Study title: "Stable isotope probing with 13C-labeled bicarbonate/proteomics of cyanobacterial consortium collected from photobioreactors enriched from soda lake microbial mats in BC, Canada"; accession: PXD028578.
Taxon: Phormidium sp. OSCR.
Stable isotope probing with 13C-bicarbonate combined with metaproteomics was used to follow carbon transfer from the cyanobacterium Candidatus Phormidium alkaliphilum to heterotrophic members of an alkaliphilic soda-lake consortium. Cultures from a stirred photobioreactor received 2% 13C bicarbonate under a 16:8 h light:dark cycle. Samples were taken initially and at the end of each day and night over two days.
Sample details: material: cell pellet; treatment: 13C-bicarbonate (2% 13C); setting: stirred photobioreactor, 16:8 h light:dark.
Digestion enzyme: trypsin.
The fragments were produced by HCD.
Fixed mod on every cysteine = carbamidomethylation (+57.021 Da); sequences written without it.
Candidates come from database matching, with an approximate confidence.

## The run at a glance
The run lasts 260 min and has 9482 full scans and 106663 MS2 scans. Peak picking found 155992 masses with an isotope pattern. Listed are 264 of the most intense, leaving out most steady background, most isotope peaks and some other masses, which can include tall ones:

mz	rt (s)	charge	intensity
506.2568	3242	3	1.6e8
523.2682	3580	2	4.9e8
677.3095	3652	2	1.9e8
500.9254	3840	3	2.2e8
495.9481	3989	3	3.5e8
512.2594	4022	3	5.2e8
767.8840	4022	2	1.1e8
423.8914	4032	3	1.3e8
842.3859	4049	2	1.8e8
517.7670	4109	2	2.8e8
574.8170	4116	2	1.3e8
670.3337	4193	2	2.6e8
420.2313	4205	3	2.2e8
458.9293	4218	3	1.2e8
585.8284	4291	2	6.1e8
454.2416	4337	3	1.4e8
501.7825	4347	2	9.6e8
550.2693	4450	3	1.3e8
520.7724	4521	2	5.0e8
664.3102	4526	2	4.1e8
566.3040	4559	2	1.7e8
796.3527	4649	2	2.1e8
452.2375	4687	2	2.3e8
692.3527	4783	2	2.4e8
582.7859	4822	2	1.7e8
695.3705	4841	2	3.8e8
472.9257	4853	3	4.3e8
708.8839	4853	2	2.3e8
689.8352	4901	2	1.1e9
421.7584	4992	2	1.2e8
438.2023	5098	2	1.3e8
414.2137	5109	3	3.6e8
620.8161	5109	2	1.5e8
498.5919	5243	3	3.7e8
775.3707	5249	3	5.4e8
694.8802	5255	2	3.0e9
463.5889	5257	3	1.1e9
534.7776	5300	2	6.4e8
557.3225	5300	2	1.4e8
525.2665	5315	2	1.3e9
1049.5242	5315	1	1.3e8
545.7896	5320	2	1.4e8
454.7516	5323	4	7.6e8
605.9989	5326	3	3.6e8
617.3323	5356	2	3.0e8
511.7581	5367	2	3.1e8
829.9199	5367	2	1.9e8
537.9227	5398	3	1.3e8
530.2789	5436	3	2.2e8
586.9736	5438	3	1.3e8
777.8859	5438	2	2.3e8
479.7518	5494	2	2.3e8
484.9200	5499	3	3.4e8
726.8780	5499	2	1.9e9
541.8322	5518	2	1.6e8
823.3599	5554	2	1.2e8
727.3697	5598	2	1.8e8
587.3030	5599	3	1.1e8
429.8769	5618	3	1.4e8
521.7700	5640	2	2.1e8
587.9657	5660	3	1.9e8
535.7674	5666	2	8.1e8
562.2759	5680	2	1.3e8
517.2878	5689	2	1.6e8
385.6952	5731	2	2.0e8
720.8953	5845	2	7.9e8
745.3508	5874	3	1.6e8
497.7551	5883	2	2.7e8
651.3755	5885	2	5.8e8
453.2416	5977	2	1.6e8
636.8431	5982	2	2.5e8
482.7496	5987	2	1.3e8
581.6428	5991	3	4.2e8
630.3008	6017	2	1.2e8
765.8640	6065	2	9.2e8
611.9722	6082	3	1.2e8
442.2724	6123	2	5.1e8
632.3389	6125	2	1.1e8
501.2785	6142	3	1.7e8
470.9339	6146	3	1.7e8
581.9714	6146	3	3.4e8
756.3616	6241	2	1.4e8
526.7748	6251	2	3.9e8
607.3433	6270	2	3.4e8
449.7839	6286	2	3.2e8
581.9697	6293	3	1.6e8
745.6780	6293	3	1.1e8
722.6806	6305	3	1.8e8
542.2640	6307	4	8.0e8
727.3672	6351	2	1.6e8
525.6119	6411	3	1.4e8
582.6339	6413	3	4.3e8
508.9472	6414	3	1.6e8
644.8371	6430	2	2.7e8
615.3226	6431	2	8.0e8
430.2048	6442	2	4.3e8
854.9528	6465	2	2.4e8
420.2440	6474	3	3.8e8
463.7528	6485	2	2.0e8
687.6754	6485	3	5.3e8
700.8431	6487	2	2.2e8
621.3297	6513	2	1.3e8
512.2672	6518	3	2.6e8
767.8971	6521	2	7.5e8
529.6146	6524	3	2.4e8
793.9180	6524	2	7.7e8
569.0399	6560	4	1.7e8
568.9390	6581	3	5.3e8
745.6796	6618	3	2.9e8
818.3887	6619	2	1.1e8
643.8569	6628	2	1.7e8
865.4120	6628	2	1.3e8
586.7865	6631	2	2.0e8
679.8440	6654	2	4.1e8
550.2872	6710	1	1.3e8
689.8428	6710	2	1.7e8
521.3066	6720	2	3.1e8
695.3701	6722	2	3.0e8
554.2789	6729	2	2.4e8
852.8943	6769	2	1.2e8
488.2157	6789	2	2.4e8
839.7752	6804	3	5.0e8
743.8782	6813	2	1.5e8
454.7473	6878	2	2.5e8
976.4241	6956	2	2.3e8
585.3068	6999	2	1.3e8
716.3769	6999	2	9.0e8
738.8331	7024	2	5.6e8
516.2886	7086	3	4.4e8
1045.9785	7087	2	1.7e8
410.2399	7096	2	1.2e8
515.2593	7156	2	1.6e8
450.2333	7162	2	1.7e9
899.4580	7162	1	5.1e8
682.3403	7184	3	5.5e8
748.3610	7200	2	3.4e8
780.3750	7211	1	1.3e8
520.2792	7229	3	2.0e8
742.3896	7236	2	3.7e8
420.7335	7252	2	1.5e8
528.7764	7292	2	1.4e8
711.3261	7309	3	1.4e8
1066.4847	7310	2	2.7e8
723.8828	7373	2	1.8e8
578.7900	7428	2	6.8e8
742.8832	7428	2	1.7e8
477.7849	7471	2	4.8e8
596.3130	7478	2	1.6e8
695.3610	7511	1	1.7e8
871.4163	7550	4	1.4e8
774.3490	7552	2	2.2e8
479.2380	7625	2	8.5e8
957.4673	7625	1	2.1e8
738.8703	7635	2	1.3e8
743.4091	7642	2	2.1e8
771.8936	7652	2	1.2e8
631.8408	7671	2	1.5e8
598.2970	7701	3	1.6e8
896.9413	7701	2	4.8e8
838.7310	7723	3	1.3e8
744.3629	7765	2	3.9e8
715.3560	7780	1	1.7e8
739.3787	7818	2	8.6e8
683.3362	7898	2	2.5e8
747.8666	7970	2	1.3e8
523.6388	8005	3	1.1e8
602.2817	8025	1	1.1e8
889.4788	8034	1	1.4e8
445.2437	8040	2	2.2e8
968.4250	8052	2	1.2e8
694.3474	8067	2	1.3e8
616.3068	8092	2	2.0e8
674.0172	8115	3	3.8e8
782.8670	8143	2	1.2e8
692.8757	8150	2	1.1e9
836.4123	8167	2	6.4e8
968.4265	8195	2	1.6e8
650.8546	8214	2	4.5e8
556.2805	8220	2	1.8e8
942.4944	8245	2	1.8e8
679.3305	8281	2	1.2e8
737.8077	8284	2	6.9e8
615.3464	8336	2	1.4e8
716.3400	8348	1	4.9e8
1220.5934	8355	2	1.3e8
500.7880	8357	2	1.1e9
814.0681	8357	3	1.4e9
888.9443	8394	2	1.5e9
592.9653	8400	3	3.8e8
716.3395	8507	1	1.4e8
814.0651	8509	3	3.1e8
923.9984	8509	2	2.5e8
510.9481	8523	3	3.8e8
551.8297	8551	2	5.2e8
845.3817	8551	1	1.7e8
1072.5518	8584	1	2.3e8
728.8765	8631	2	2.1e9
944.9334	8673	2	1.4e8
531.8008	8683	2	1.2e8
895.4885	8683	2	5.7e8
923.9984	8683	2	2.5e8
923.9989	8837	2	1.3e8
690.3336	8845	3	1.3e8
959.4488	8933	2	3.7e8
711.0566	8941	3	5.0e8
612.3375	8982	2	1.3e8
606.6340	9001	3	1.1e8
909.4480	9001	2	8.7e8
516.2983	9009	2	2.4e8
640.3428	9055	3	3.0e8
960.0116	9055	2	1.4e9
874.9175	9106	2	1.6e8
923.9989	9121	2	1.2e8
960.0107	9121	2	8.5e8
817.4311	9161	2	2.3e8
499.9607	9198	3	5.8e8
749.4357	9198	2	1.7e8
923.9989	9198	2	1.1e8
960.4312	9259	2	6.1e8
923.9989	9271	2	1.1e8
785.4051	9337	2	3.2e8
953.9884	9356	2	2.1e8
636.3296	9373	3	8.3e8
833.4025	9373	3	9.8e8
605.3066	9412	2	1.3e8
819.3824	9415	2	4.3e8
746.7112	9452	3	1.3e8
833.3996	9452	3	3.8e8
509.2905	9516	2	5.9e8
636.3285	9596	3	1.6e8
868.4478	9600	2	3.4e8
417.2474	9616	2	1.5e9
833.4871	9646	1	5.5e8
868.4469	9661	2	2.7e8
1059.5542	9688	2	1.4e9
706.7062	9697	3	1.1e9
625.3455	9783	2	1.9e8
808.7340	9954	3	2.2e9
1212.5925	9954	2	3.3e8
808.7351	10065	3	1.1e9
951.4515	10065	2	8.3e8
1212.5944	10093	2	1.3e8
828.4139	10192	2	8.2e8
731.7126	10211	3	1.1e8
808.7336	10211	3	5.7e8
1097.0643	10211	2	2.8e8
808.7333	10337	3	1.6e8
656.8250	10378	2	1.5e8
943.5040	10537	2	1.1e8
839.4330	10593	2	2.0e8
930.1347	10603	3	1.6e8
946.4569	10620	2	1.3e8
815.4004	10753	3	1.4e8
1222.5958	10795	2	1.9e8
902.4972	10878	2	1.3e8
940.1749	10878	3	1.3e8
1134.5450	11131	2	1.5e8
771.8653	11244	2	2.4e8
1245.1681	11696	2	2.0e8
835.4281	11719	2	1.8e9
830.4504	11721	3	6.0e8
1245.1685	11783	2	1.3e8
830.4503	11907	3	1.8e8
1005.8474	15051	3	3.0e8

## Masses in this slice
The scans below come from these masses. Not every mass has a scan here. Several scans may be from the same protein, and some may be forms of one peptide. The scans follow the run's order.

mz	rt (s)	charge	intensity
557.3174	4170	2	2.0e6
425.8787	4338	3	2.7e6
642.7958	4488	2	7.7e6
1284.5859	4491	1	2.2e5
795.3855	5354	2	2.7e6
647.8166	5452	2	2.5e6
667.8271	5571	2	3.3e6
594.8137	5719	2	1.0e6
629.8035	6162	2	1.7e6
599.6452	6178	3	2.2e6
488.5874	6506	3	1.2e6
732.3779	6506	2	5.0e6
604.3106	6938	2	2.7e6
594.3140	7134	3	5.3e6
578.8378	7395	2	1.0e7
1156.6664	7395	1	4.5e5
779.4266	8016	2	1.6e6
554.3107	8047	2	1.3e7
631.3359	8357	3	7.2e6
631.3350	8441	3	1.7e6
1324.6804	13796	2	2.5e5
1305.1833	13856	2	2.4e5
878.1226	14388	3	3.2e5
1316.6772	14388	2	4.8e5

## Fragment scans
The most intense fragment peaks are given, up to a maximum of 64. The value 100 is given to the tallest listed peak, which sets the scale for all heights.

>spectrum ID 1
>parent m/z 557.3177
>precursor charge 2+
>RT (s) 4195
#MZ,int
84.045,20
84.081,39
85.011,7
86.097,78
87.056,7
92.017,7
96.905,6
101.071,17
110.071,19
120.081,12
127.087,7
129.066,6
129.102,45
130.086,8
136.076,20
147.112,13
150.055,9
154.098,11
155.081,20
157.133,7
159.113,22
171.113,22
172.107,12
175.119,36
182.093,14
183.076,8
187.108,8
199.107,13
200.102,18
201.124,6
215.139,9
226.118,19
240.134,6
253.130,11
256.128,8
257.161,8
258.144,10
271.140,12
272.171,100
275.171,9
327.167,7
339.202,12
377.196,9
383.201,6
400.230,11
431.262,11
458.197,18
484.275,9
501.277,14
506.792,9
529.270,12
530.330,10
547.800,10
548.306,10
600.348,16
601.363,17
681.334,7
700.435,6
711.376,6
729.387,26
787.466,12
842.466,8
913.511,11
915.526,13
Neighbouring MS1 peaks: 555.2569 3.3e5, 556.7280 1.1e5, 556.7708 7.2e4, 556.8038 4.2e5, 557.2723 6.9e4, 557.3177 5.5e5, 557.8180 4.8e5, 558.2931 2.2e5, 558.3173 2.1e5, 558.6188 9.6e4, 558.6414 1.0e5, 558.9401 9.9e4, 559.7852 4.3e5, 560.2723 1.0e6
Matched peaks: 147.11 (y1), 275.17 (y2), 431.26 (y4), 530.33 (y5), 601.36 (y6), 700.44 (y7), 787.47 (y8), 915.53 (y10), 506.79 (y11²⁺), 199.11 (b2), 256.13 (b3), 327.17 (b4), 129.10 (y1-H2O), 130.09 (y1-NH3), 257.16 (y2-H2O), 258.14 (y2-NH3), 171.11 (a2), 548.31 (p-H2O²⁺), 84.05 (immonium Q-NH3), 84.08 (immonium K-NH3), 101.07 (immonium Q)
Assignment: TPGASVAVGVQK [near certain]

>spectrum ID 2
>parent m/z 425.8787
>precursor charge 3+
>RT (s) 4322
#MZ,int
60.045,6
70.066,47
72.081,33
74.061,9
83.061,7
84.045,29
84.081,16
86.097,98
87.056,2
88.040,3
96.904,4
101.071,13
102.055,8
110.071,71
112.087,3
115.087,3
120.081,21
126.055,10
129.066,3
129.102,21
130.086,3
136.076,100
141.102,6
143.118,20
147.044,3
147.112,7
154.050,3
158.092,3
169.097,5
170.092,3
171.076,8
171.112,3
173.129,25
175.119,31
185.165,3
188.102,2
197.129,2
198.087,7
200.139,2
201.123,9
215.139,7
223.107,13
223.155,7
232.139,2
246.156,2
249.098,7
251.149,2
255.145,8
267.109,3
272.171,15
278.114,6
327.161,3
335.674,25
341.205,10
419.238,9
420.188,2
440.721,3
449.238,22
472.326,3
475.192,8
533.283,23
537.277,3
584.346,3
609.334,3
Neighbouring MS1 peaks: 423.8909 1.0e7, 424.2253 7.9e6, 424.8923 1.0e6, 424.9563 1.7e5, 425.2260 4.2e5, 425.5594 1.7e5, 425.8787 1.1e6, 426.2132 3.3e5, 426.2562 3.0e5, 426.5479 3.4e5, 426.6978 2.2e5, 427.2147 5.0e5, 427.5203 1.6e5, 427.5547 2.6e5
Matched peaks: 175.12 (y1), 272.17 (y2), 419.24 (y3), 533.28 (y4), 335.67 (y5²⁺), 449.24 (y8²⁺), 158.09 (y1-NH3), 255.15 (y2-NH3), 327.16 (y5-NH3²⁺), 440.72 (y8-NH3²⁺), 198.09 (b2-H2O), 475.19 (b5-H2O), 420.19 (b8-H2O²⁺), 101.07 (a1), 188.10 (a2), 143.12 (internal-GL-CO), 171.11 (internal-GL), 223.16 (internal-LH-CO), 251.15 (internal-LH), 278.11 (internal-YGG), 60.05 (immonium S), 70.07 (immonium P), 84.05 (immonium Q-NH3), 86.10 (immonium L/I), 87.06 (immonium N), 110.07 (immonium H), 112.09 (immonium R-NH3), 120.08 (immonium F), 136.08 (immonium Y)
Assignment: QSYGGLHNFPR [near certain]

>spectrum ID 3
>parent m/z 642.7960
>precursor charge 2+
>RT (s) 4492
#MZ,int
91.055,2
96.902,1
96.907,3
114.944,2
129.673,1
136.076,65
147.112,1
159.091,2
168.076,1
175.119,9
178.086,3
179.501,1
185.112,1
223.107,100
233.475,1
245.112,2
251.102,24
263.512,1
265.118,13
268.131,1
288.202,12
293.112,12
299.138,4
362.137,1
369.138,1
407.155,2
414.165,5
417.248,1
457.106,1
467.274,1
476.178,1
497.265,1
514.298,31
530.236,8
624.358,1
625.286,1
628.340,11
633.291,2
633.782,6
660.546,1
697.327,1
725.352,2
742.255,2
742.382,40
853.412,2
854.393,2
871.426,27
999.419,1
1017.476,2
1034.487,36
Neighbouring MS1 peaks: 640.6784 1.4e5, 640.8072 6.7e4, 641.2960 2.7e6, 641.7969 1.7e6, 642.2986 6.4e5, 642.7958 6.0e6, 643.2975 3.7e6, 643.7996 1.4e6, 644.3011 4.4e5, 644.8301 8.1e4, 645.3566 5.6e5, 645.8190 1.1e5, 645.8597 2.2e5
Matched peaks: 175.12 (y1), 288.20 (y2), 417.25 (y3), 514.30 (y4), 628.34 (y5), 742.38 (y6), 871.43 (y7), 1034.49 (y8), 251.10 (b2), 414.17 (b3), 725.35 (y6-NH3), 853.41 (y7-H2O), 854.39 (y7-NH3), 223.11 (a2), 265.12 (internal-YE-CO), 293.11 (internal-YE), 407.16 (internal-YEN), 136.08 (immonium Y)
Assignment: SYYENNPELR [near certain]

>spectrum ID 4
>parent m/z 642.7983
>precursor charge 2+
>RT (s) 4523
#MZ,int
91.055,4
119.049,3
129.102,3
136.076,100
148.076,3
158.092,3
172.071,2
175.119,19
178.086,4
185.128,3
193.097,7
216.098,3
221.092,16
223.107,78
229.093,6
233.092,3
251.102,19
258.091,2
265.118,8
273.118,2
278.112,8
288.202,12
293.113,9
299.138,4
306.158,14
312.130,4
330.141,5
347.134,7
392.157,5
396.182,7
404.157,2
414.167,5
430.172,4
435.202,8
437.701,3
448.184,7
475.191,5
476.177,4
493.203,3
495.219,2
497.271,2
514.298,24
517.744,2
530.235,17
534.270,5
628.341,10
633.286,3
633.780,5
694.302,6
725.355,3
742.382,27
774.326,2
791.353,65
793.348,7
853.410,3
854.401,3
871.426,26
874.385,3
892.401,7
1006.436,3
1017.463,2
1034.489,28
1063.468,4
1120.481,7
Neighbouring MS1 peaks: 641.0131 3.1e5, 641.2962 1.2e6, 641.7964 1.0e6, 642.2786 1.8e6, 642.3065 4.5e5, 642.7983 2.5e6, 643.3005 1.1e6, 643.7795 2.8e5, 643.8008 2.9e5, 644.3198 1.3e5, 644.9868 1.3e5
Same precursor as scan 3. Shared peaks include scan 3's b3, y1, y2, y4, y5, y6, y7 and y8.
Matched peaks: 175.12 (y1), 288.20 (y2), 514.30 (y4), 628.34 (y5), 742.38 (y6), 871.43 (y7), 1034.49 (y8), 517.74 (y8²⁺), 251.10 (b2), 414.17 (b3), 158.09 (y1-NH3), 497.27 (y4-NH3), 306.16 (y5-NH3²⁺), 725.36 (y6-NH3), 853.41 (y7-H2O), 854.40 (y7-NH3), 1017.46 (y8-NH3), 233.09 (b2-H2O), 223.11 (a2), 229.09 (internal-NN), 265.12 (internal-YE-CO), 293.11 (internal-YE), 136.08 (immonium Y)
Assignment: SYYENNPELR [near certain]
Likely co-fragmented peptide: YGGNTPCVEMR/2 at m/z 642.28, with 221.09 (b2), 278.11 (b3), 392.16 (b4), 435.20 (y3), 493.20 (b5), 534.27 (y4), 694.30 (y5), 791.35 (y6), 892.40 (y7), 1006.44 (y8), 1063.47 (y9), 1120.48 (y10)

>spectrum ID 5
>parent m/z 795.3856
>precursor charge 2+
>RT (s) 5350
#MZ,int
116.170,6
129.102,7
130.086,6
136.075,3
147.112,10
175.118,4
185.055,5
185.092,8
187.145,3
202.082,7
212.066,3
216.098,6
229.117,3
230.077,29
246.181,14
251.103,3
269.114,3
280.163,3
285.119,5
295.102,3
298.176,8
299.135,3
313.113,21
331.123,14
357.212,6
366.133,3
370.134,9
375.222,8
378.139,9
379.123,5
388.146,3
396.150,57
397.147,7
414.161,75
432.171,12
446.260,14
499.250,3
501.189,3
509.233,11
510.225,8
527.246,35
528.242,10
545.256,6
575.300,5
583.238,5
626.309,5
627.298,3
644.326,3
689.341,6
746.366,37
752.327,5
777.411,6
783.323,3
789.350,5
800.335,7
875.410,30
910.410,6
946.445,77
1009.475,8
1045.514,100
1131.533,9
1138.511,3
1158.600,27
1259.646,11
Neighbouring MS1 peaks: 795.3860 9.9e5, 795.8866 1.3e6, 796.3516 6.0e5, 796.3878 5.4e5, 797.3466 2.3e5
Matched peaks: 147.11 (y1), 246.18 (y2), 375.22 (y3), 446.26 (y4), 575.30 (y5), 689.34 (y6), 746.37 (y7), 875.41 (y8), 946.45 (y9), 1045.51 (y10), 1158.60 (y11), 1259.65 (y12), 230.08 (b2), 331.12 (b3), 432.17 (b4), 545.26 (b5), 644.33 (b6), 129.10 (y1-H2O), 130.09 (y1-NH3), 357.21 (y3-H2O), 212.07 (b2-H2O), 313.11 (b3-H2O), 414.16 (b4-H2O), 527.25 (b5-H2O), 626.31 (b6-H2O), 627.30 (b6-NH3), 202.08 (a2), 216.10 (internal-NT), 229.12 (internal-EV)
Assignment: DNTTIVAEGNEAEVK [near certain]

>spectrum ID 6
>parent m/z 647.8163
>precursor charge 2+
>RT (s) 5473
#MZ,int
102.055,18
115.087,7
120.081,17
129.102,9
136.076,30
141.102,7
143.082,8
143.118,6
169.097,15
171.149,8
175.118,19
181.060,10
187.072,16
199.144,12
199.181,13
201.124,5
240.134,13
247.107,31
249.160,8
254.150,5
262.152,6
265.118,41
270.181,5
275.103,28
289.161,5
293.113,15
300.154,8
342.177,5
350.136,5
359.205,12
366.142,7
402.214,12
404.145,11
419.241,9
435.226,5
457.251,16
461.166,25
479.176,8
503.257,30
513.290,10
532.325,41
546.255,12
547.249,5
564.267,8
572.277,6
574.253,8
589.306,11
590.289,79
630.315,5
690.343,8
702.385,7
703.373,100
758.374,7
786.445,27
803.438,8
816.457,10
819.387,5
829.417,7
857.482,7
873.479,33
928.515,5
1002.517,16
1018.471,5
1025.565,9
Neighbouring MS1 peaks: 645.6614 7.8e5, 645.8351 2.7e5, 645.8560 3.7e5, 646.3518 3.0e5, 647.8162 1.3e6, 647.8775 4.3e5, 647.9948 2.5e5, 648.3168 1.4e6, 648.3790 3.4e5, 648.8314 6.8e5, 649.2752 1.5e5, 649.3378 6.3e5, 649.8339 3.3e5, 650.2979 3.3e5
Matched peaks: 175.12 (y1), 262.15 (y2), 359.21 (y3), 503.26 (y5), 590.29 (y6), 703.37 (y7), 816.46 (y8), 873.48 (y9), 1002.52 (y10), 293.11 (b2), 479.18 (b4), 342.18 (y3-NH3), 572.28 (y6-H2O), 275.10 (b2-H2O), 404.15 (b3-H2O), 461.17 (b4-H2O), 574.25 (b5-H2O), 102.06 (a1), 265.12 (a2), 187.07 (internal-EG), 201.12 (internal-IS), 300.15 (internal-EGI), 350.14 (internal-YEG), 136.08 (immonium Y)
Assignment: EYEGIISGSPSR [near certain]
Likely co-fragmented peptide: FSEETLSNVGGR/2 at m/z 648.32, with 289.16 (y3), 589.31 (y6), 702.39 (y7), 803.44 (y8)

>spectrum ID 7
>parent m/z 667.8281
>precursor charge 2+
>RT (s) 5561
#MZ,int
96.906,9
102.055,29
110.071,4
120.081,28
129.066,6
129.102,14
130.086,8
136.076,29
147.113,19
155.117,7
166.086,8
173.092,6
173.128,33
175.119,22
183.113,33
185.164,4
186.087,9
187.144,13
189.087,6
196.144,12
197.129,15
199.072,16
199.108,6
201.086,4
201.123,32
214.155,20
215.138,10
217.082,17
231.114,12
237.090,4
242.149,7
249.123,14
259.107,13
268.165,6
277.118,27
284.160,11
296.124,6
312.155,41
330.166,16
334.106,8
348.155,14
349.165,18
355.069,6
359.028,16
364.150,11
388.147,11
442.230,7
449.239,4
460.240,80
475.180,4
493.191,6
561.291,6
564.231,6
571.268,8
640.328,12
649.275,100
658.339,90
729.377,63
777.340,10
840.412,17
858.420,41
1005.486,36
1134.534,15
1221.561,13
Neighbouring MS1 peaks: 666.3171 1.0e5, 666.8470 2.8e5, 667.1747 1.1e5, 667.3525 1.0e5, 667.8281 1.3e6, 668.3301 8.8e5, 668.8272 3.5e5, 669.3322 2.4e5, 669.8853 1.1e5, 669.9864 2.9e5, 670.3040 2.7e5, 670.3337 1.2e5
Matched peaks: 147.11 (y1), 460.24 (y4), 561.29 (y5), 658.34 (y6), 729.38 (y7), 858.42 (y8), 1005.49 (y9), 1134.53 (y10), 1221.56 (y11), 201.12 (b2), 330.17 (b3), 129.10 (y1-H2O), 130.09 (y1-NH3), 442.23 (y4-H2O), 640.33 (y6-H2O), 840.41 (y8-H2O), 183.11 (b2-H2O), 312.16 (b3-H2O), 173.13 (a2), 173.09 (internal-EA-CO), 189.09 (internal-SE-CO), 199.07 (internal-SE-H2O), 199.11 (internal-PT), 201.09 (internal-EA), 217.08 (internal-SE), 249.12 (internal-EF-CO), 259.11 (internal-EF-H2O), 277.12 (internal-EF), 348.16 (internal-FEA), 364.15 (internal-SEF), 493.19 (internal-SEFE), 102.06 (immonium E), 120.08 (immonium F)
Assignment: LSEFEAPTPSEK [near certain]

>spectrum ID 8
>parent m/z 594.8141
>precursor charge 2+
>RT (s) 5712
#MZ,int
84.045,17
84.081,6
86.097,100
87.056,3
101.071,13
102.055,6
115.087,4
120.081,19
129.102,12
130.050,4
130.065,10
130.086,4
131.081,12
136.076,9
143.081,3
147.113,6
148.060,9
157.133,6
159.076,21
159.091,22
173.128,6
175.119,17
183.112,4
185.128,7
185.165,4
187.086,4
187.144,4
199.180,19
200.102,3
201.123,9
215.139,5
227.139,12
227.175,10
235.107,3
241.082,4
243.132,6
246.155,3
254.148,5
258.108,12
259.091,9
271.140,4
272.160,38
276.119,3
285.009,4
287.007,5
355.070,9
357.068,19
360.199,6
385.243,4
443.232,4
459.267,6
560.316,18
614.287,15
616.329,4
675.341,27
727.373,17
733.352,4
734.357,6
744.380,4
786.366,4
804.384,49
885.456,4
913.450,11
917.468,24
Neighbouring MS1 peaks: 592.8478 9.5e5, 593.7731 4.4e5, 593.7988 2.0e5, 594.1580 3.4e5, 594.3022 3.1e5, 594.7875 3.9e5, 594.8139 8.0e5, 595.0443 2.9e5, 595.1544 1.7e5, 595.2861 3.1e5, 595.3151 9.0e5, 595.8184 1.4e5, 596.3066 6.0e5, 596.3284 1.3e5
Matched peaks: 175.12 (y1), 246.16 (y2), 360.20 (y3), 459.27 (y4), 560.32 (y5), 675.34 (y6), 804.38 (y7), 917.47 (y8), 159.08 (b2), 272.16 (b3), 385.24 (b4), 786.37 (y7-H2O), 254.15 (b3-H2O), 131.08 (a2), 157.13 (internal-AL-CO), 173.13 (internal-TV-CO), 183.11 (internal-TV-H2O), 185.13 (internal-AL), 199.18 (internal-LL-CO), 201.12 (internal-TV), 215.14 (internal-LE-CO), 227.18 (internal-LL), 243.13 (internal-LE), 84.05 (immonium E-H2O), 86.10 (immonium L/I), 87.06 (immonium N), 102.06 (immonium E)
Assignment: SALLEDTVNAR [near certain]

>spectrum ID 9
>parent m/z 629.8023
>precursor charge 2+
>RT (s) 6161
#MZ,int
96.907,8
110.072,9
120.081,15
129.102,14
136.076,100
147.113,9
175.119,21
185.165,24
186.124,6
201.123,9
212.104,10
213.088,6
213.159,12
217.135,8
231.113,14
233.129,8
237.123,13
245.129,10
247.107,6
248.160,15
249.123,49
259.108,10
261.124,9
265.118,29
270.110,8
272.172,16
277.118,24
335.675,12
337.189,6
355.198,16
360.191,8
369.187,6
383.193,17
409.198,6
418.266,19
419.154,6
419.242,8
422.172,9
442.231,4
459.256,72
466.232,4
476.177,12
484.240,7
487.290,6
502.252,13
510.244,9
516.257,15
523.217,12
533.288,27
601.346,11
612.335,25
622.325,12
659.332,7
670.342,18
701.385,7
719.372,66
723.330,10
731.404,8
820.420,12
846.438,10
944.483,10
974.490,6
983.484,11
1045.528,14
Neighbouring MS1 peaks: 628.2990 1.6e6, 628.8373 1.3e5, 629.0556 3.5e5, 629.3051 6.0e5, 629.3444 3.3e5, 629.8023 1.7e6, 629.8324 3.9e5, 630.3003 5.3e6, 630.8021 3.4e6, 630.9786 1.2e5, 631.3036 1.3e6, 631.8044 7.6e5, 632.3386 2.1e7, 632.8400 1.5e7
Compared with scan 2, this peptide measures about 17.02 Da lighter. Shared peaks include that scan's y1, y2, y3, y4 and y5²⁺.
Matched peaks: 175.12 (y1), 272.17 (y2), 419.24 (y3), 533.29 (y4), 670.34 (y5), 335.68 (y5²⁺), 419.15 (b4), 476.18 (b5), 516.26 (y4-NH3), 110.07 (immonium H), 120.08 (immonium F), 136.08 (immonium Y)
Assignment: [-17.0265]-QSYGGLHNFPR [near certain]
Likely co-fragmented peptide: EFYTPYPNTK/2 at m/z 630.30, with 147.11 (y1), 248.16 (y2), 277.12 (b2), 459.26 (y4), 719.37 (y6), 820.42 (y7), 983.48 (y8)

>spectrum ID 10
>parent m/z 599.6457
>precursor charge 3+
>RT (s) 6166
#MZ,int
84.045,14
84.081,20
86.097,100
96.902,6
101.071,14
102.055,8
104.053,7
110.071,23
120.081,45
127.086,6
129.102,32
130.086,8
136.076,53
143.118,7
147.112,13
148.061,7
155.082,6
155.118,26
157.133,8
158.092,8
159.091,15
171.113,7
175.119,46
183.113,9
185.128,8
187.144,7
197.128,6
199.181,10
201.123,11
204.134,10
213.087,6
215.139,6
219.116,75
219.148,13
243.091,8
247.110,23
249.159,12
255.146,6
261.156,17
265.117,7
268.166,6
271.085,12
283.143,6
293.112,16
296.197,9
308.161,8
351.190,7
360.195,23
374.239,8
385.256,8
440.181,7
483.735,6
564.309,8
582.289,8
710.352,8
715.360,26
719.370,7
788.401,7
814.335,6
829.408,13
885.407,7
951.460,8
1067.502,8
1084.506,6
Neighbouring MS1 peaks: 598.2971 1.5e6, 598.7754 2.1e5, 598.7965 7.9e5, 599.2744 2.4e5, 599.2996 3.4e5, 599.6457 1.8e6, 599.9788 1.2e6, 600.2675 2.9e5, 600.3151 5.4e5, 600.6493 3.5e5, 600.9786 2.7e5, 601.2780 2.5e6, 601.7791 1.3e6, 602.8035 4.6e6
Matched peaks: 147.11 (y1), 204.13 (y2), 261.16 (y3), 374.24 (y4), 715.36 (y7), 829.41 (y8), 483.74 (y9²⁺), 1067.50 (y10), 719.37 (y14²⁺), 247.11 (b2), 360.20 (b3), 129.10 (y1-H2O), 130.09 (y1-NH3), 183.11 (b2-CH4SO), 296.20 (b3-CH4SO), 788.40 (b15-H2O²⁺), 219.12 (a2), 143.12 (internal-LG-CO), 171.11 (internal-LG), 201.12 (internal-TV), 213.09 (internal-PD), 84.05 (immonium E-H2O), 84.08 (immonium K-NH3), 86.10 (immonium L/I), 102.06 (immonium E), 104.05 (immonium M), 110.07 (immonium H)
Assignment: M[+15.9949]VILGTVTHNPDELGGK [near certain]

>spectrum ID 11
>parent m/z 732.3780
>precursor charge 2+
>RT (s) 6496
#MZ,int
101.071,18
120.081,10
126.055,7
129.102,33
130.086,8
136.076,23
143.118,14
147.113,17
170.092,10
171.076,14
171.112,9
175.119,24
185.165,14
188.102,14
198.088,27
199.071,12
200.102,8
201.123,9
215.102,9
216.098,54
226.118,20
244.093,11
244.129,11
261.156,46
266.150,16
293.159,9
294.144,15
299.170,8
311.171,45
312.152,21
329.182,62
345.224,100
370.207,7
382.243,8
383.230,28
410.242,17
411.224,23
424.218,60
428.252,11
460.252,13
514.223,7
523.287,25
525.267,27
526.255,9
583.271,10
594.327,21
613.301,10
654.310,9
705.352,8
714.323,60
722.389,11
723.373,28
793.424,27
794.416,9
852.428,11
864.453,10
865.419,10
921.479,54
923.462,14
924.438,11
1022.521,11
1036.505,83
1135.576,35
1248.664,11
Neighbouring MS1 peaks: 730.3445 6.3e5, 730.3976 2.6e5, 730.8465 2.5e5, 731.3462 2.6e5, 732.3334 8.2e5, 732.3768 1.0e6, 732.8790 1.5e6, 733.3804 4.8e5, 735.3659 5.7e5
Matched peaks: 147.11 (y1), 261.16 (y2), 424.22 (y3), 523.29 (y4), 594.33 (y5), 722.39 (y6), 793.42 (y7), 864.45 (y8), 921.48 (y9), 1036.51 (y10), 1135.58 (y11), 1248.66 (y12), 216.10 (b2), 329.18 (b3), 428.25 (b4), 129.10 (y1-H2O), 130.09 (y1-NH3), 244.13 (y2-NH3), 705.35 (y6-NH3), 198.09 (b2-H2O), 199.07 (b2-NH3), 311.17 (b3-H2O), 312.15 (b3-NH3), 410.24 (b4-H2O), 411.22 (b4-NH3), 525.27 (b5-H2O), 526.26 (b5-NH3), 583.27 (b6-NH3), 654.31 (b7-NH3), 852.43 (b9-H2O), 923.46 (b10-H2O), 924.44 (b10-NH3), 1022.52 (b11-H2O), 101.07 (a1), 188.10 (a2), 723.37 (p-H2O²⁺), 143.12 (internal-AV-CO), 171.11 (internal-AV), 200.10 (internal-AQ), 201.12 (internal-SL), 215.10 (internal-VD), 244.09 (internal-DGA), 299.17 (internal-QAV), 370.21 (internal-AQAV), 136.08 (immonium Y)
Assignment: QSLVDGAAQAVYNK [near certain]

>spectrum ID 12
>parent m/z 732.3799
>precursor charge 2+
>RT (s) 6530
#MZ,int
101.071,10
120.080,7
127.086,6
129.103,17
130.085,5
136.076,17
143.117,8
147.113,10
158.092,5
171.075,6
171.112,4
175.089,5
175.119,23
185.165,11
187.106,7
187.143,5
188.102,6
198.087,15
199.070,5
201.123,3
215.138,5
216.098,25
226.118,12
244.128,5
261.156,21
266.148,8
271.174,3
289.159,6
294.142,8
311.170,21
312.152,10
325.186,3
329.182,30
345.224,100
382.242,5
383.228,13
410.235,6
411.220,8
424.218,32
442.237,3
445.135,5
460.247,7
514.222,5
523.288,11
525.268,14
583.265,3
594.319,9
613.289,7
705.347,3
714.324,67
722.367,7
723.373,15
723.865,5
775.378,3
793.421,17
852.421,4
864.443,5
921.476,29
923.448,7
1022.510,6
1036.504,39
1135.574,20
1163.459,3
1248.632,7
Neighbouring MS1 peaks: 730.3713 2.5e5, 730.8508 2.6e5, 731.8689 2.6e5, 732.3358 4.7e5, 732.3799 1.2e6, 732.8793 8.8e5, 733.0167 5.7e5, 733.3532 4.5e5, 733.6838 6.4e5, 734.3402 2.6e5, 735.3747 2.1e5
Same precursor as scan 11. Recurring here: that scan's y2, y3, y4, y5, y7, y9, y10 and y11.
Matched peaks: 147.11 (y1), 261.16 (y2), 424.22 (y3), 523.29 (y4), 594.32 (y5), 793.42 (y7), 921.48 (y9), 1036.50 (y10), 1135.57 (y11), 216.10 (b2), 329.18 (b3), 129.10 (y1-H2O), 130.09 (y1-NH3), 244.13 (y2-NH3), 198.09 (b2-H2O), 199.07 (b2-NH3), 311.17 (b3-H2O), 312.15 (b3-NH3), 410.24 (b4-H2O), 411.22 (b4-NH3), 525.27 (b5-H2O), 852.42 (b9-H2O), 923.45 (b10-H2O), 101.07 (a1), 188.10 (a2), 723.37 (p-H2O²⁺), 723.87 (p-NH3²⁺), 143.12 (internal-AV-CO), 171.11 (internal-AV), 201.12 (internal-SL), 136.08 (immonium Y)
Assignment: QSLVDGAAQAVYNK [near certain]

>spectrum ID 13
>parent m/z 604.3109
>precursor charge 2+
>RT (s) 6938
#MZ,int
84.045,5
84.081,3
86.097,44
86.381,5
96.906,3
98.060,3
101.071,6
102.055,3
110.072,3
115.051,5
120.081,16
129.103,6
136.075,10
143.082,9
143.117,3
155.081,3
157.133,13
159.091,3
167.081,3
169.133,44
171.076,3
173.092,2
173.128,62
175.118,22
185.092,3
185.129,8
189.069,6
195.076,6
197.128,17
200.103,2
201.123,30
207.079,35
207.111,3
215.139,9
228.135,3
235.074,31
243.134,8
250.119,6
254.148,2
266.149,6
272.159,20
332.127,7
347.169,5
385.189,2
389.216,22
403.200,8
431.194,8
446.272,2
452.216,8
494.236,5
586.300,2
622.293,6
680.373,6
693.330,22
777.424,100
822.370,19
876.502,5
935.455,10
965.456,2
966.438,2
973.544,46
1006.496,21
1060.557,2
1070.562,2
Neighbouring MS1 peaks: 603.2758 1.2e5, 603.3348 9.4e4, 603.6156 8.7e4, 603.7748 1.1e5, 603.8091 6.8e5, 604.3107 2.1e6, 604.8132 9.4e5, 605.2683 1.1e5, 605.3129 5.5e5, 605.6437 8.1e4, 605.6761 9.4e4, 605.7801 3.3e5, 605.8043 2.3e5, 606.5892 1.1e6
Matched peaks: 175.12 (y1), 347.17 (y3), 494.24 (y4), 622.29 (y5), 693.33 (y6), 822.37 (y7), 935.46 (y8), 1006.50 (y9), 201.12 (b2), 272.16 (b3), 254.15 (b3-H2O), 173.13 (a2), 84.05 (immonium E-H2O), 86.10 (immonium L/I), 101.07 (immonium Q), 102.06 (immonium E), 120.08 (immonium F)
Assignment: SIALEAQFGDR at M+1 [near certain]

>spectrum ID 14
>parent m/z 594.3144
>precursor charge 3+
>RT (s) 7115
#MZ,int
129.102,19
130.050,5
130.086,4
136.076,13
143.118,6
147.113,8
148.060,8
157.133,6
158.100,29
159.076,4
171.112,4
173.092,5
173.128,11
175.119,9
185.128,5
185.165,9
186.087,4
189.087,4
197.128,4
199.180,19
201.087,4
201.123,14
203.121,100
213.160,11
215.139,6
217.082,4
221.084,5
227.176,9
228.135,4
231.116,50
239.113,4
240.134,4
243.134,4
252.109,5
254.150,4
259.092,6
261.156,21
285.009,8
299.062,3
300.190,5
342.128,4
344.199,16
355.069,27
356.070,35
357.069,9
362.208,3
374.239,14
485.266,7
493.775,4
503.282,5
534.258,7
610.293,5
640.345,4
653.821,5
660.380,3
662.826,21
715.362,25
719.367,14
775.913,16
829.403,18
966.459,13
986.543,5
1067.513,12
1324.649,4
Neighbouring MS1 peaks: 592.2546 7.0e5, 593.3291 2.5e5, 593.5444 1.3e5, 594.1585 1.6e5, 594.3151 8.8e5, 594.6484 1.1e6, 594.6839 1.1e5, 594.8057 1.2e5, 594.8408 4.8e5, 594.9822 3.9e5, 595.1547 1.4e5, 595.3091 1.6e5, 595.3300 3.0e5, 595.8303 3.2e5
Against scan 10, the neutral mass is about 15.99 Da lighter. Shared peaks include scan 10's y1, y3, y4, y7, y8, y10 and y14²⁺. Shifted by that mass: that scan's b2 to 231.12, b3 to 344.20.
Matched peaks: 147.11 (y1), 261.16 (y3), 374.24 (y4), 503.28 (y5), 715.36 (y7), 829.40 (y8), 966.46 (y9), 1067.51 (y10), 534.26 (y10²⁺), 1324.65 (y13), 662.83 (y13²⁺), 719.37 (y14²⁺), 775.91 (y15²⁺), 231.12 (b2), 344.20 (b3), 129.10 (y1-H2O), 130.09 (y1-NH3), 653.82 (y13-H2O²⁺), 203.12 (a2), 143.12 (internal-LG-CO), 159.08 (internal-GT), 171.11 (internal-LG), 173.13 (internal-TV-CO), 185.17 (internal-VI-CO), 199.18 (internal-IL-CO), 201.12 (internal-TV), 213.16 (internal-VI), 215.14 (internal-EL-CO), 227.18 (internal-IL), 228.14 (internal-LGG), 239.11 (internal-TH), 243.13 (internal-EL), 252.11 (internal-HN), 342.13 (internal-PDE)
Assignment: MVILGTVTHNPDELGGK [near certain]

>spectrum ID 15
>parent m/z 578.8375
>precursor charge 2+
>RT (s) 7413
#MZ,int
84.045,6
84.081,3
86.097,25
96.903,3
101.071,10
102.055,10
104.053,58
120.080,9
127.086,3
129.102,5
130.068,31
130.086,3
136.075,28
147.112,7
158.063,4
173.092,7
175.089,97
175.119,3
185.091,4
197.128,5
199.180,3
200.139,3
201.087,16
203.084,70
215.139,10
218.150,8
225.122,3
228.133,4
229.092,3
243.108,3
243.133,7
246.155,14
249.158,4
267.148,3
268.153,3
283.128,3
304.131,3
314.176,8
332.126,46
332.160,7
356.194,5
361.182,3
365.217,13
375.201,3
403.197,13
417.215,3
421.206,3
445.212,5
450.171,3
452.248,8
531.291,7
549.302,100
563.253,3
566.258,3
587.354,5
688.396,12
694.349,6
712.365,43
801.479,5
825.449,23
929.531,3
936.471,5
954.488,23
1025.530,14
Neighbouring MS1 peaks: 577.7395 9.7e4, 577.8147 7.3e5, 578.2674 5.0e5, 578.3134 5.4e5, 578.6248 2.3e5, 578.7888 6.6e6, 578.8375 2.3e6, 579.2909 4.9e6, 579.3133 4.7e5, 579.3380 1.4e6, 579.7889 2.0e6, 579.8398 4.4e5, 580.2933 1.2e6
Matched peaks: 175.12 (y1), 246.16 (y2), 361.18 (y3), 587.35 (y5), 688.40 (y6), 801.48 (y7), 929.53 (y8), 228.13 (b2), 356.19 (b3), 452.25 (b4-NH3), 200.14 (a2), 84.05 (immonium Q-NH3), 86.10 (immonium L/I), 101.07 (immonium Q)
Assignment: LNQLTLIDAR [very likely]
Likely co-fragmented peptide: MAELYPSFAK/2 at m/z 578.79, with 147.11 (y1), 203.08 (b2), 218.15 (y2), 332.13 (b3), 365.22 (y3), 445.21 (b4), 549.30 (y5), 712.37 (y6), 825.45 (y7), 954.49 (y8), 1025.53 (y9)

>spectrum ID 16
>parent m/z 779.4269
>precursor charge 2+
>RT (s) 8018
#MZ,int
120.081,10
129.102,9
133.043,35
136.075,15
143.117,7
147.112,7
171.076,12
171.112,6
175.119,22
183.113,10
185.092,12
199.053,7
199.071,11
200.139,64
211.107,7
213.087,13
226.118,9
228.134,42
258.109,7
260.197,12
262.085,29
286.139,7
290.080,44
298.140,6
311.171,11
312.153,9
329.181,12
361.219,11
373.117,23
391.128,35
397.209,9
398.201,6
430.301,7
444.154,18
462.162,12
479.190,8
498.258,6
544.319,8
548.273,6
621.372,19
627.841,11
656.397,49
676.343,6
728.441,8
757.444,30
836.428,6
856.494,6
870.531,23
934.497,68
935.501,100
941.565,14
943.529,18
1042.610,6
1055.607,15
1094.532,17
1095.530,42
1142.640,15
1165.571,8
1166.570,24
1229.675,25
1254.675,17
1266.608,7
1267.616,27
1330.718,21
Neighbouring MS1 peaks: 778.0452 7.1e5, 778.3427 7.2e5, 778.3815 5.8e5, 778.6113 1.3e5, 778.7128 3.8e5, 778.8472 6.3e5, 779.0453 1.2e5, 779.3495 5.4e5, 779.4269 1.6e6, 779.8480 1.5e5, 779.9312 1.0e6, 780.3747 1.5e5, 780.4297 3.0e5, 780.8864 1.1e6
Matched peaks: 147.11 (y1), 260.20 (y2), 430.30 (y4), 656.40 (y6), 757.44 (y7), 870.53 (y8), 941.57 (y9), 1055.61 (y10), 1142.64 (y11), 1229.68 (y12), 1330.72 (y13), 228.13 (b2), 329.18 (b3), 129.10 (y1-H2O), 211.11 (b2-NH3), 311.17 (b3-H2O), 312.15 (b3-NH3), 398.20 (b4-H2O), 200.14 (a2), 298.14 (internal-PEA), 397.21 (internal-PEAV)
Assignment: NLTSSNALTPEAVLK [near certain]
Likely co-fragmented peptide: CETACPTDFLSVR/2 at m/z 778.35, with 175.12 (y1), 290.08 (b2), 361.22 (y3), 391.13 (b3), 462.16 (b4), 621.37 (y5), 934.50 (y8), 1094.53 (y9), 1165.57 (y10), 1266.61 (y11)

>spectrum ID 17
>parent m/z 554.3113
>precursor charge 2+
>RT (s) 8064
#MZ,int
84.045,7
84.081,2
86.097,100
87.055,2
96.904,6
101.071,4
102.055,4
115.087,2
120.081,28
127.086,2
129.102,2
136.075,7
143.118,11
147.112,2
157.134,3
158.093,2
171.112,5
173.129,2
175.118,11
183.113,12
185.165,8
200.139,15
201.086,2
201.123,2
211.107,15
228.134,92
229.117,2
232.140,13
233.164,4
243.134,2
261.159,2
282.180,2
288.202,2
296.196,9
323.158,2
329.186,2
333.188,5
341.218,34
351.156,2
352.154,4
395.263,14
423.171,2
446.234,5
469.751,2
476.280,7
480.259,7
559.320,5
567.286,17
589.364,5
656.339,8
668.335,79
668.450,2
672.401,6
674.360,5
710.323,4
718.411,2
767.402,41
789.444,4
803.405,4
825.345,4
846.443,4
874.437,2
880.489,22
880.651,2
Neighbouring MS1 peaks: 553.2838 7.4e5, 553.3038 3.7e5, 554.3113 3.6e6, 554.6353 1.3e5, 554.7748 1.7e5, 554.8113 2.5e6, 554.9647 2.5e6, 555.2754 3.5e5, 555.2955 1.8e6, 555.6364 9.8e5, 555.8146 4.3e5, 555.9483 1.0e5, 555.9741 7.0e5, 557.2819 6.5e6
Matched peaks: 175.12 (y1), 232.14 (y2), 333.19 (y3), 480.26 (y4), 567.29 (y5), 668.34 (y6), 767.40 (y7), 880.49 (y8), 228.13 (b2), 341.22 (b3), 158.09 (y1-NH3), 211.11 (b2-NH3), 200.14 (a2), 173.13 (internal-VT-CO), 183.11 (internal-VT-H2O), 201.12 (internal-VT), 86.10 (immonium L/I), 87.06 (immonium N), 120.08 (immonium F)
Assignment: LNLVTSFTGR [near certain]
Likely co-fragmented peptide: RLQEEFAAELSTLR/3 at m/z 554.96, with 288.20 (y2), 476.28 (y4), 589.36 (y5), 656.34 (b5), 718.41 (y6), 789.44 (y7), 803.41 (b6), 874.44 (b7)

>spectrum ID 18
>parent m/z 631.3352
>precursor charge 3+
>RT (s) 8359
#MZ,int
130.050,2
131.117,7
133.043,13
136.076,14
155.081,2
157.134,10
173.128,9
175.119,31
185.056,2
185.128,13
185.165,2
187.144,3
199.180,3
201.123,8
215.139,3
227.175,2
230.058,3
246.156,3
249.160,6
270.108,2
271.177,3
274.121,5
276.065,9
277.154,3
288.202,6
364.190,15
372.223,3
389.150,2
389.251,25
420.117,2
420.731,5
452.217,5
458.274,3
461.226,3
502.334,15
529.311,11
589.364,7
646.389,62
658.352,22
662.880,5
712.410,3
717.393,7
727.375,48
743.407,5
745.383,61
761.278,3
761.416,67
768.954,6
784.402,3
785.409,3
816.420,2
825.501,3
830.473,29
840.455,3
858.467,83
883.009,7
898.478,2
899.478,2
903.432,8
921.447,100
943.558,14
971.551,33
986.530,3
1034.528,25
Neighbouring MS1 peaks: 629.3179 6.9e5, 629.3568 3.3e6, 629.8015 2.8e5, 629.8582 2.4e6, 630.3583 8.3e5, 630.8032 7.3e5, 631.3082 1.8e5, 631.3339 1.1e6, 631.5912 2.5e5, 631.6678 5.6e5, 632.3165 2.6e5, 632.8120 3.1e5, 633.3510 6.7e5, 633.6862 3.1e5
Matched peaks: 175.12 (y1), 288.20 (y2), 389.25 (y3), 502.33 (y4), 589.36 (y5), 646.39 (y6), 761.42 (y7), 921.45 (y8), 461.23 (y8²⁺), 1034.53 (y9), 458.27 (b4), 529.31 (b5), 658.35 (b6), 745.38 (b7), 858.47 (b8), 971.55 (b9), 271.18 (y2-NH3), 372.22 (y3-NH3), 743.41 (y7-H2O), 903.43 (y8-H2O), 452.22 (y8-H2O²⁺), 727.38 (b7-H2O), 364.19 (b7-H2O²⁺), 840.46 (b8-H2O), 420.73 (b8-H2O²⁺), 717.39 (a7), 830.47 (a8), 943.56 (a9), 173.13 (internal-SL-CO), 187.14 (internal-LT-CO), 199.18 (internal-LL-CO), 201.12 (internal-SL), 215.14 (internal-LT), 227.18 (internal-LL), 274.12 (internal-LC), 276.07 (internal-CD), 389.15 (internal-LCD), 420.12 (internal-CDGS), 133.04 (immonium C(cam))
Assignment: RLTSAESLLCDGSITLR [near certain]

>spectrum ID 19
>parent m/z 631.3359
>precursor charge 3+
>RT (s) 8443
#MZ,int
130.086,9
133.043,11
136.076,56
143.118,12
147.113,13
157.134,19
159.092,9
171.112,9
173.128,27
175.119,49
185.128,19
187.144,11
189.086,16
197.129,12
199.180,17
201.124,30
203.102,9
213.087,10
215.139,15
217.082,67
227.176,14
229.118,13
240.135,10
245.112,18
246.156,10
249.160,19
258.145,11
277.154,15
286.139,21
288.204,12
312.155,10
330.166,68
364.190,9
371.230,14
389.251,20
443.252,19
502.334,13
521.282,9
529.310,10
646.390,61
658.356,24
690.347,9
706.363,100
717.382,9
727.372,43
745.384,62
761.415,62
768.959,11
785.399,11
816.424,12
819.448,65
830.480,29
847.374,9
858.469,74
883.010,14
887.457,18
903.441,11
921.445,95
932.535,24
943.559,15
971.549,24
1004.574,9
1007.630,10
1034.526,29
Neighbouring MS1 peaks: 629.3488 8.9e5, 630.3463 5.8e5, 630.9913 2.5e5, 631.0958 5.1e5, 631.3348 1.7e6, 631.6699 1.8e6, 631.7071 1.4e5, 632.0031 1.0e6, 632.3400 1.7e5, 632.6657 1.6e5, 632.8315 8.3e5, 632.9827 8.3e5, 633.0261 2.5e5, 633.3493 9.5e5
Same precursor as scan 18. Shared peaks include scan 18's y1, y2, y3, y4, y6, y7, y8 and y9.
Matched peaks: 175.12 (y1), 288.20 (y2), 389.25 (y3), 502.33 (y4), 646.39 (y6), 761.42 (y7), 921.45 (y8), 1034.53 (y9), 529.31 (b5), 658.36 (b6), 745.38 (b7), 858.47 (b8), 971.55 (b9), 903.44 (y8-H2O), 727.37 (b7-H2O), 364.19 (b7-H2O²⁺), 943.56 (a9), 240.14 (internal-GSI-H2O), 258.15 (internal-GSI), 312.16 (internal-ESL-H2O), 330.17 (internal-ESL), 443.25 (internal-ESLL), 133.04 (immonium C(cam))
Assignment: RLTSAESLLCDGSITLR [near certain]

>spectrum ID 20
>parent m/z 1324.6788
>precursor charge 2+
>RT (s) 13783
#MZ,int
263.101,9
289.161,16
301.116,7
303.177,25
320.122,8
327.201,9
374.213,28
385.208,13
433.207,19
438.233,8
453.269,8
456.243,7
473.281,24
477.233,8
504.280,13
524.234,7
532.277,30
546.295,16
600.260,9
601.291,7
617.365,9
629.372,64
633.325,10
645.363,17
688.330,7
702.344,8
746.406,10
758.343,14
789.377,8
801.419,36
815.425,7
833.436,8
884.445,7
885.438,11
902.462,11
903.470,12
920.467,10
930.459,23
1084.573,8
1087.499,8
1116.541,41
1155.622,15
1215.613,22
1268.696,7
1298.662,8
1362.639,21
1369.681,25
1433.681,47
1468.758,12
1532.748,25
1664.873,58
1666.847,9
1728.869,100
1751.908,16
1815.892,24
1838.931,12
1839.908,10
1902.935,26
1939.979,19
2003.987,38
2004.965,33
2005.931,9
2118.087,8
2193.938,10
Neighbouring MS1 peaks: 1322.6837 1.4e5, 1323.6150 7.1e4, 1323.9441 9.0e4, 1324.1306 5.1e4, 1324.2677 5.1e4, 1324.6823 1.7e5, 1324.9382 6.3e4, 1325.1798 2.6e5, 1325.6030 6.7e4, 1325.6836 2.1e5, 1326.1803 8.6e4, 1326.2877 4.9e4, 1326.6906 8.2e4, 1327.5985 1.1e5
Matched peaks: 303.18 (y3), 374.21 (y4), 473.28 (y5), 629.37 (y7), 801.42 (y9), 930.46 (y10), 1116.54 (y11), 1215.61 (y12), 1362.64 (y13), 1433.68 (y14), 1532.75 (y15), 1728.87 (y17), 1815.89 (y18), 1902.94 (y19), 2003.99 (y20), 385.21 (b4), 532.28 (b5), 645.36 (b6), 746.41 (b7), 833.44 (b8), 920.47 (b9), 1369.68 (y14-CH4SO), 1468.76 (y15-CH4SO), 1664.87 (y17-CH4SO), 1751.91 (y18-CH4SO), 1838.93 (y19-CH4SO), 1939.98 (y20-CH4SO), 815.43 (b8-H2O), 902.46 (b9-H2O), 1268.70 (b13-H2O), 504.28 (a5), 617.37 (a6), 263.10 (internal-DF), 327.20 (internal-GVVA), 477.23 (internal-DFIT), 903.47 (b9-H2O iso1)
Assignment: GLVDFITSSPVVAM[+15.9949]VWEGDGVVAGAR [near certain]

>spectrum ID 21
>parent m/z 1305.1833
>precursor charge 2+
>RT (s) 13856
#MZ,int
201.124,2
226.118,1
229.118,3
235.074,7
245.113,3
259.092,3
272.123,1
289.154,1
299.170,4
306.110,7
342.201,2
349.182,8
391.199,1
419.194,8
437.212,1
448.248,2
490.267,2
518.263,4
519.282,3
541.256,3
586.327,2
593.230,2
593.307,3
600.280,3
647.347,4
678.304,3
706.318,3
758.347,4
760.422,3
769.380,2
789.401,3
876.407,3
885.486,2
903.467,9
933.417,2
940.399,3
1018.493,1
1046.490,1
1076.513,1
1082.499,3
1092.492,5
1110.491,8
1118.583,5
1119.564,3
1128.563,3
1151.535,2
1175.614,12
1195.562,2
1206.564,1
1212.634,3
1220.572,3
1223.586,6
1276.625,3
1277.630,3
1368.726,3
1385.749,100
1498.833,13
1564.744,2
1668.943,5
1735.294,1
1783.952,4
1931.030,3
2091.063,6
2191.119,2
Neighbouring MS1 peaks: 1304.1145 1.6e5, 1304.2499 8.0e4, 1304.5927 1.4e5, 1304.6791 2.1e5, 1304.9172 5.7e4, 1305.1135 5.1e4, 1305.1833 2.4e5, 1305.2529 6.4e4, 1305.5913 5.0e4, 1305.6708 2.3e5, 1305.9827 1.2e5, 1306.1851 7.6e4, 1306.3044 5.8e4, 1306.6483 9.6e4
Matched peaks: 349.18 (y3), 448.25 (y4), 519.28 (y5), 647.35 (y6), 760.42 (y7), 1118.58 (y10), 1175.61 (y11), 1385.75 (y13), 1498.83 (y14), 1668.94 (y16), 1783.95 (y17), 1931.03 (y18), 2091.06 (y19), 235.07 (b2), 306.11 (b3), 419.19 (b4), 518.26 (b5), 1110.49 (b10), 1223.59 (b11), 1368.73 (y13-NH3), 1046.49 (b10-CH4SO), 1092.49 (b10-H2O), 391.20 (a4), 490.27 (a5), 1082.50 (a10), 299.17 (internal-QAV)
Assignment: M[+15.9949]SALVCFDGLIPLGPNFIQAVSSR at M+1 [very likely]

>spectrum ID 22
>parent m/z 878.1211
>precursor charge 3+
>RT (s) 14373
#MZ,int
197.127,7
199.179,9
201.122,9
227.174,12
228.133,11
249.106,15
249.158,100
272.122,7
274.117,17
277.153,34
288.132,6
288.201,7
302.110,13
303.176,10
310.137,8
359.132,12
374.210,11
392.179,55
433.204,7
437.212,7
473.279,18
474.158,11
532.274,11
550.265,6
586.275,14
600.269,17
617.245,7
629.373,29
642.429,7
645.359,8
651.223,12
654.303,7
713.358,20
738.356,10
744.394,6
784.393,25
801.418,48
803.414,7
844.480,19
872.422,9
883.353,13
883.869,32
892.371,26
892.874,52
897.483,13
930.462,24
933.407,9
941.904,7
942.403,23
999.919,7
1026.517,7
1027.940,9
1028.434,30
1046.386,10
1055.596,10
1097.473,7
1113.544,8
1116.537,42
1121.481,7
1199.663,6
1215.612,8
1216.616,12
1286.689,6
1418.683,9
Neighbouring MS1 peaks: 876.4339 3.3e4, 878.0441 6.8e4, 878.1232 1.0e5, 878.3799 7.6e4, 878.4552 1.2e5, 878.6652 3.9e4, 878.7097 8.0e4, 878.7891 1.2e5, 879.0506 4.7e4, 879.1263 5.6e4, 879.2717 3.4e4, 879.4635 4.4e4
Relative to scan 20, the neutral mass is about 16.00 Da lighter. The peaks in common include that scan's y3, y4, y5, y7, y9, y10, y11 and y12.
Matched peaks: 303.18 (y3), 374.21 (y4), 473.28 (y5), 629.37 (y7), 744.39 (y8), 801.42 (y9), 930.46 (y10), 1116.54 (y11), 1215.61 (y12), 532.27 (b5), 645.36 (b6), 1286.69 (b13), 784.39 (y9-NH3), 550.27 (y11-NH3²⁺), 228.13 (internal-VAG), 272.12 (internal-SSP), 1216.62 (y12 iso1)
Assignment: GLVDFITSSPVVAMVWEGDGVVAGAR [very likely]

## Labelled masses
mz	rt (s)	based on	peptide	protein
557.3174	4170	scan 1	TPGASVAVGVQK	-
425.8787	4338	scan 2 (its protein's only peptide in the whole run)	QSYGGLHNFPR	Uncharacterized protein (A0A1U7J568) (rests on one peptide)
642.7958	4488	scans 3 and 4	SYYENNPELR	-
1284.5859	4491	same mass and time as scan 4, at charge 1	SYYENNPELR	-
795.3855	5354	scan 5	DNTTIVAEGNEAEVK	-
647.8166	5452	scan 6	EYEGIISGSPSR	-
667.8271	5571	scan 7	LSEFEAPTPSEK	-
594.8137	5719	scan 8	SALLEDTVNAR	-
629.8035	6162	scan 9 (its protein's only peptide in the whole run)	[-17.0265]-QSYGGLHNFPR	Uncharacterized protein (A0A1U7J568) (rests on one peptide)
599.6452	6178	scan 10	M[+15.9949]VILGTVTHNPDELGGK	-
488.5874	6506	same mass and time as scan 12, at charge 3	QSLVDGAAQAVYNK	-
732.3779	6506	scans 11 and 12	QSLVDGAAQAVYNK	-
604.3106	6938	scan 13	SIALEAQFGDR at M+1	-
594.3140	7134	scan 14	MVILGTVTHNPDELGGK	-
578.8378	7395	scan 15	LNQLTLIDAR	-
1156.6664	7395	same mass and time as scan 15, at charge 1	LNQLTLIDAR	-
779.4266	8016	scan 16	NLTSSNALTPEAVLK	-
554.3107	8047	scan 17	LNLVTSFTGR	-
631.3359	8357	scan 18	RLTSAESLLCDGSITLR	-
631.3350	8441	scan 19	RLTSAESLLCDGSITLR	-
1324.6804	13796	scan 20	GLVDFITSSPVVAM[+15.9949]VWEGDGVVAGAR	-
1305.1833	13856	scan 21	M[+15.9949]SALVCFDGLIPLGPNFIQAVSSR at M+1	-
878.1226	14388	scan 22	GLVDFITSSPVVAMVWEGDGVVAGAR	-
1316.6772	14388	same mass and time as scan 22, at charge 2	GLVDFITSSPVVAMVWEGDGVVAGAR	-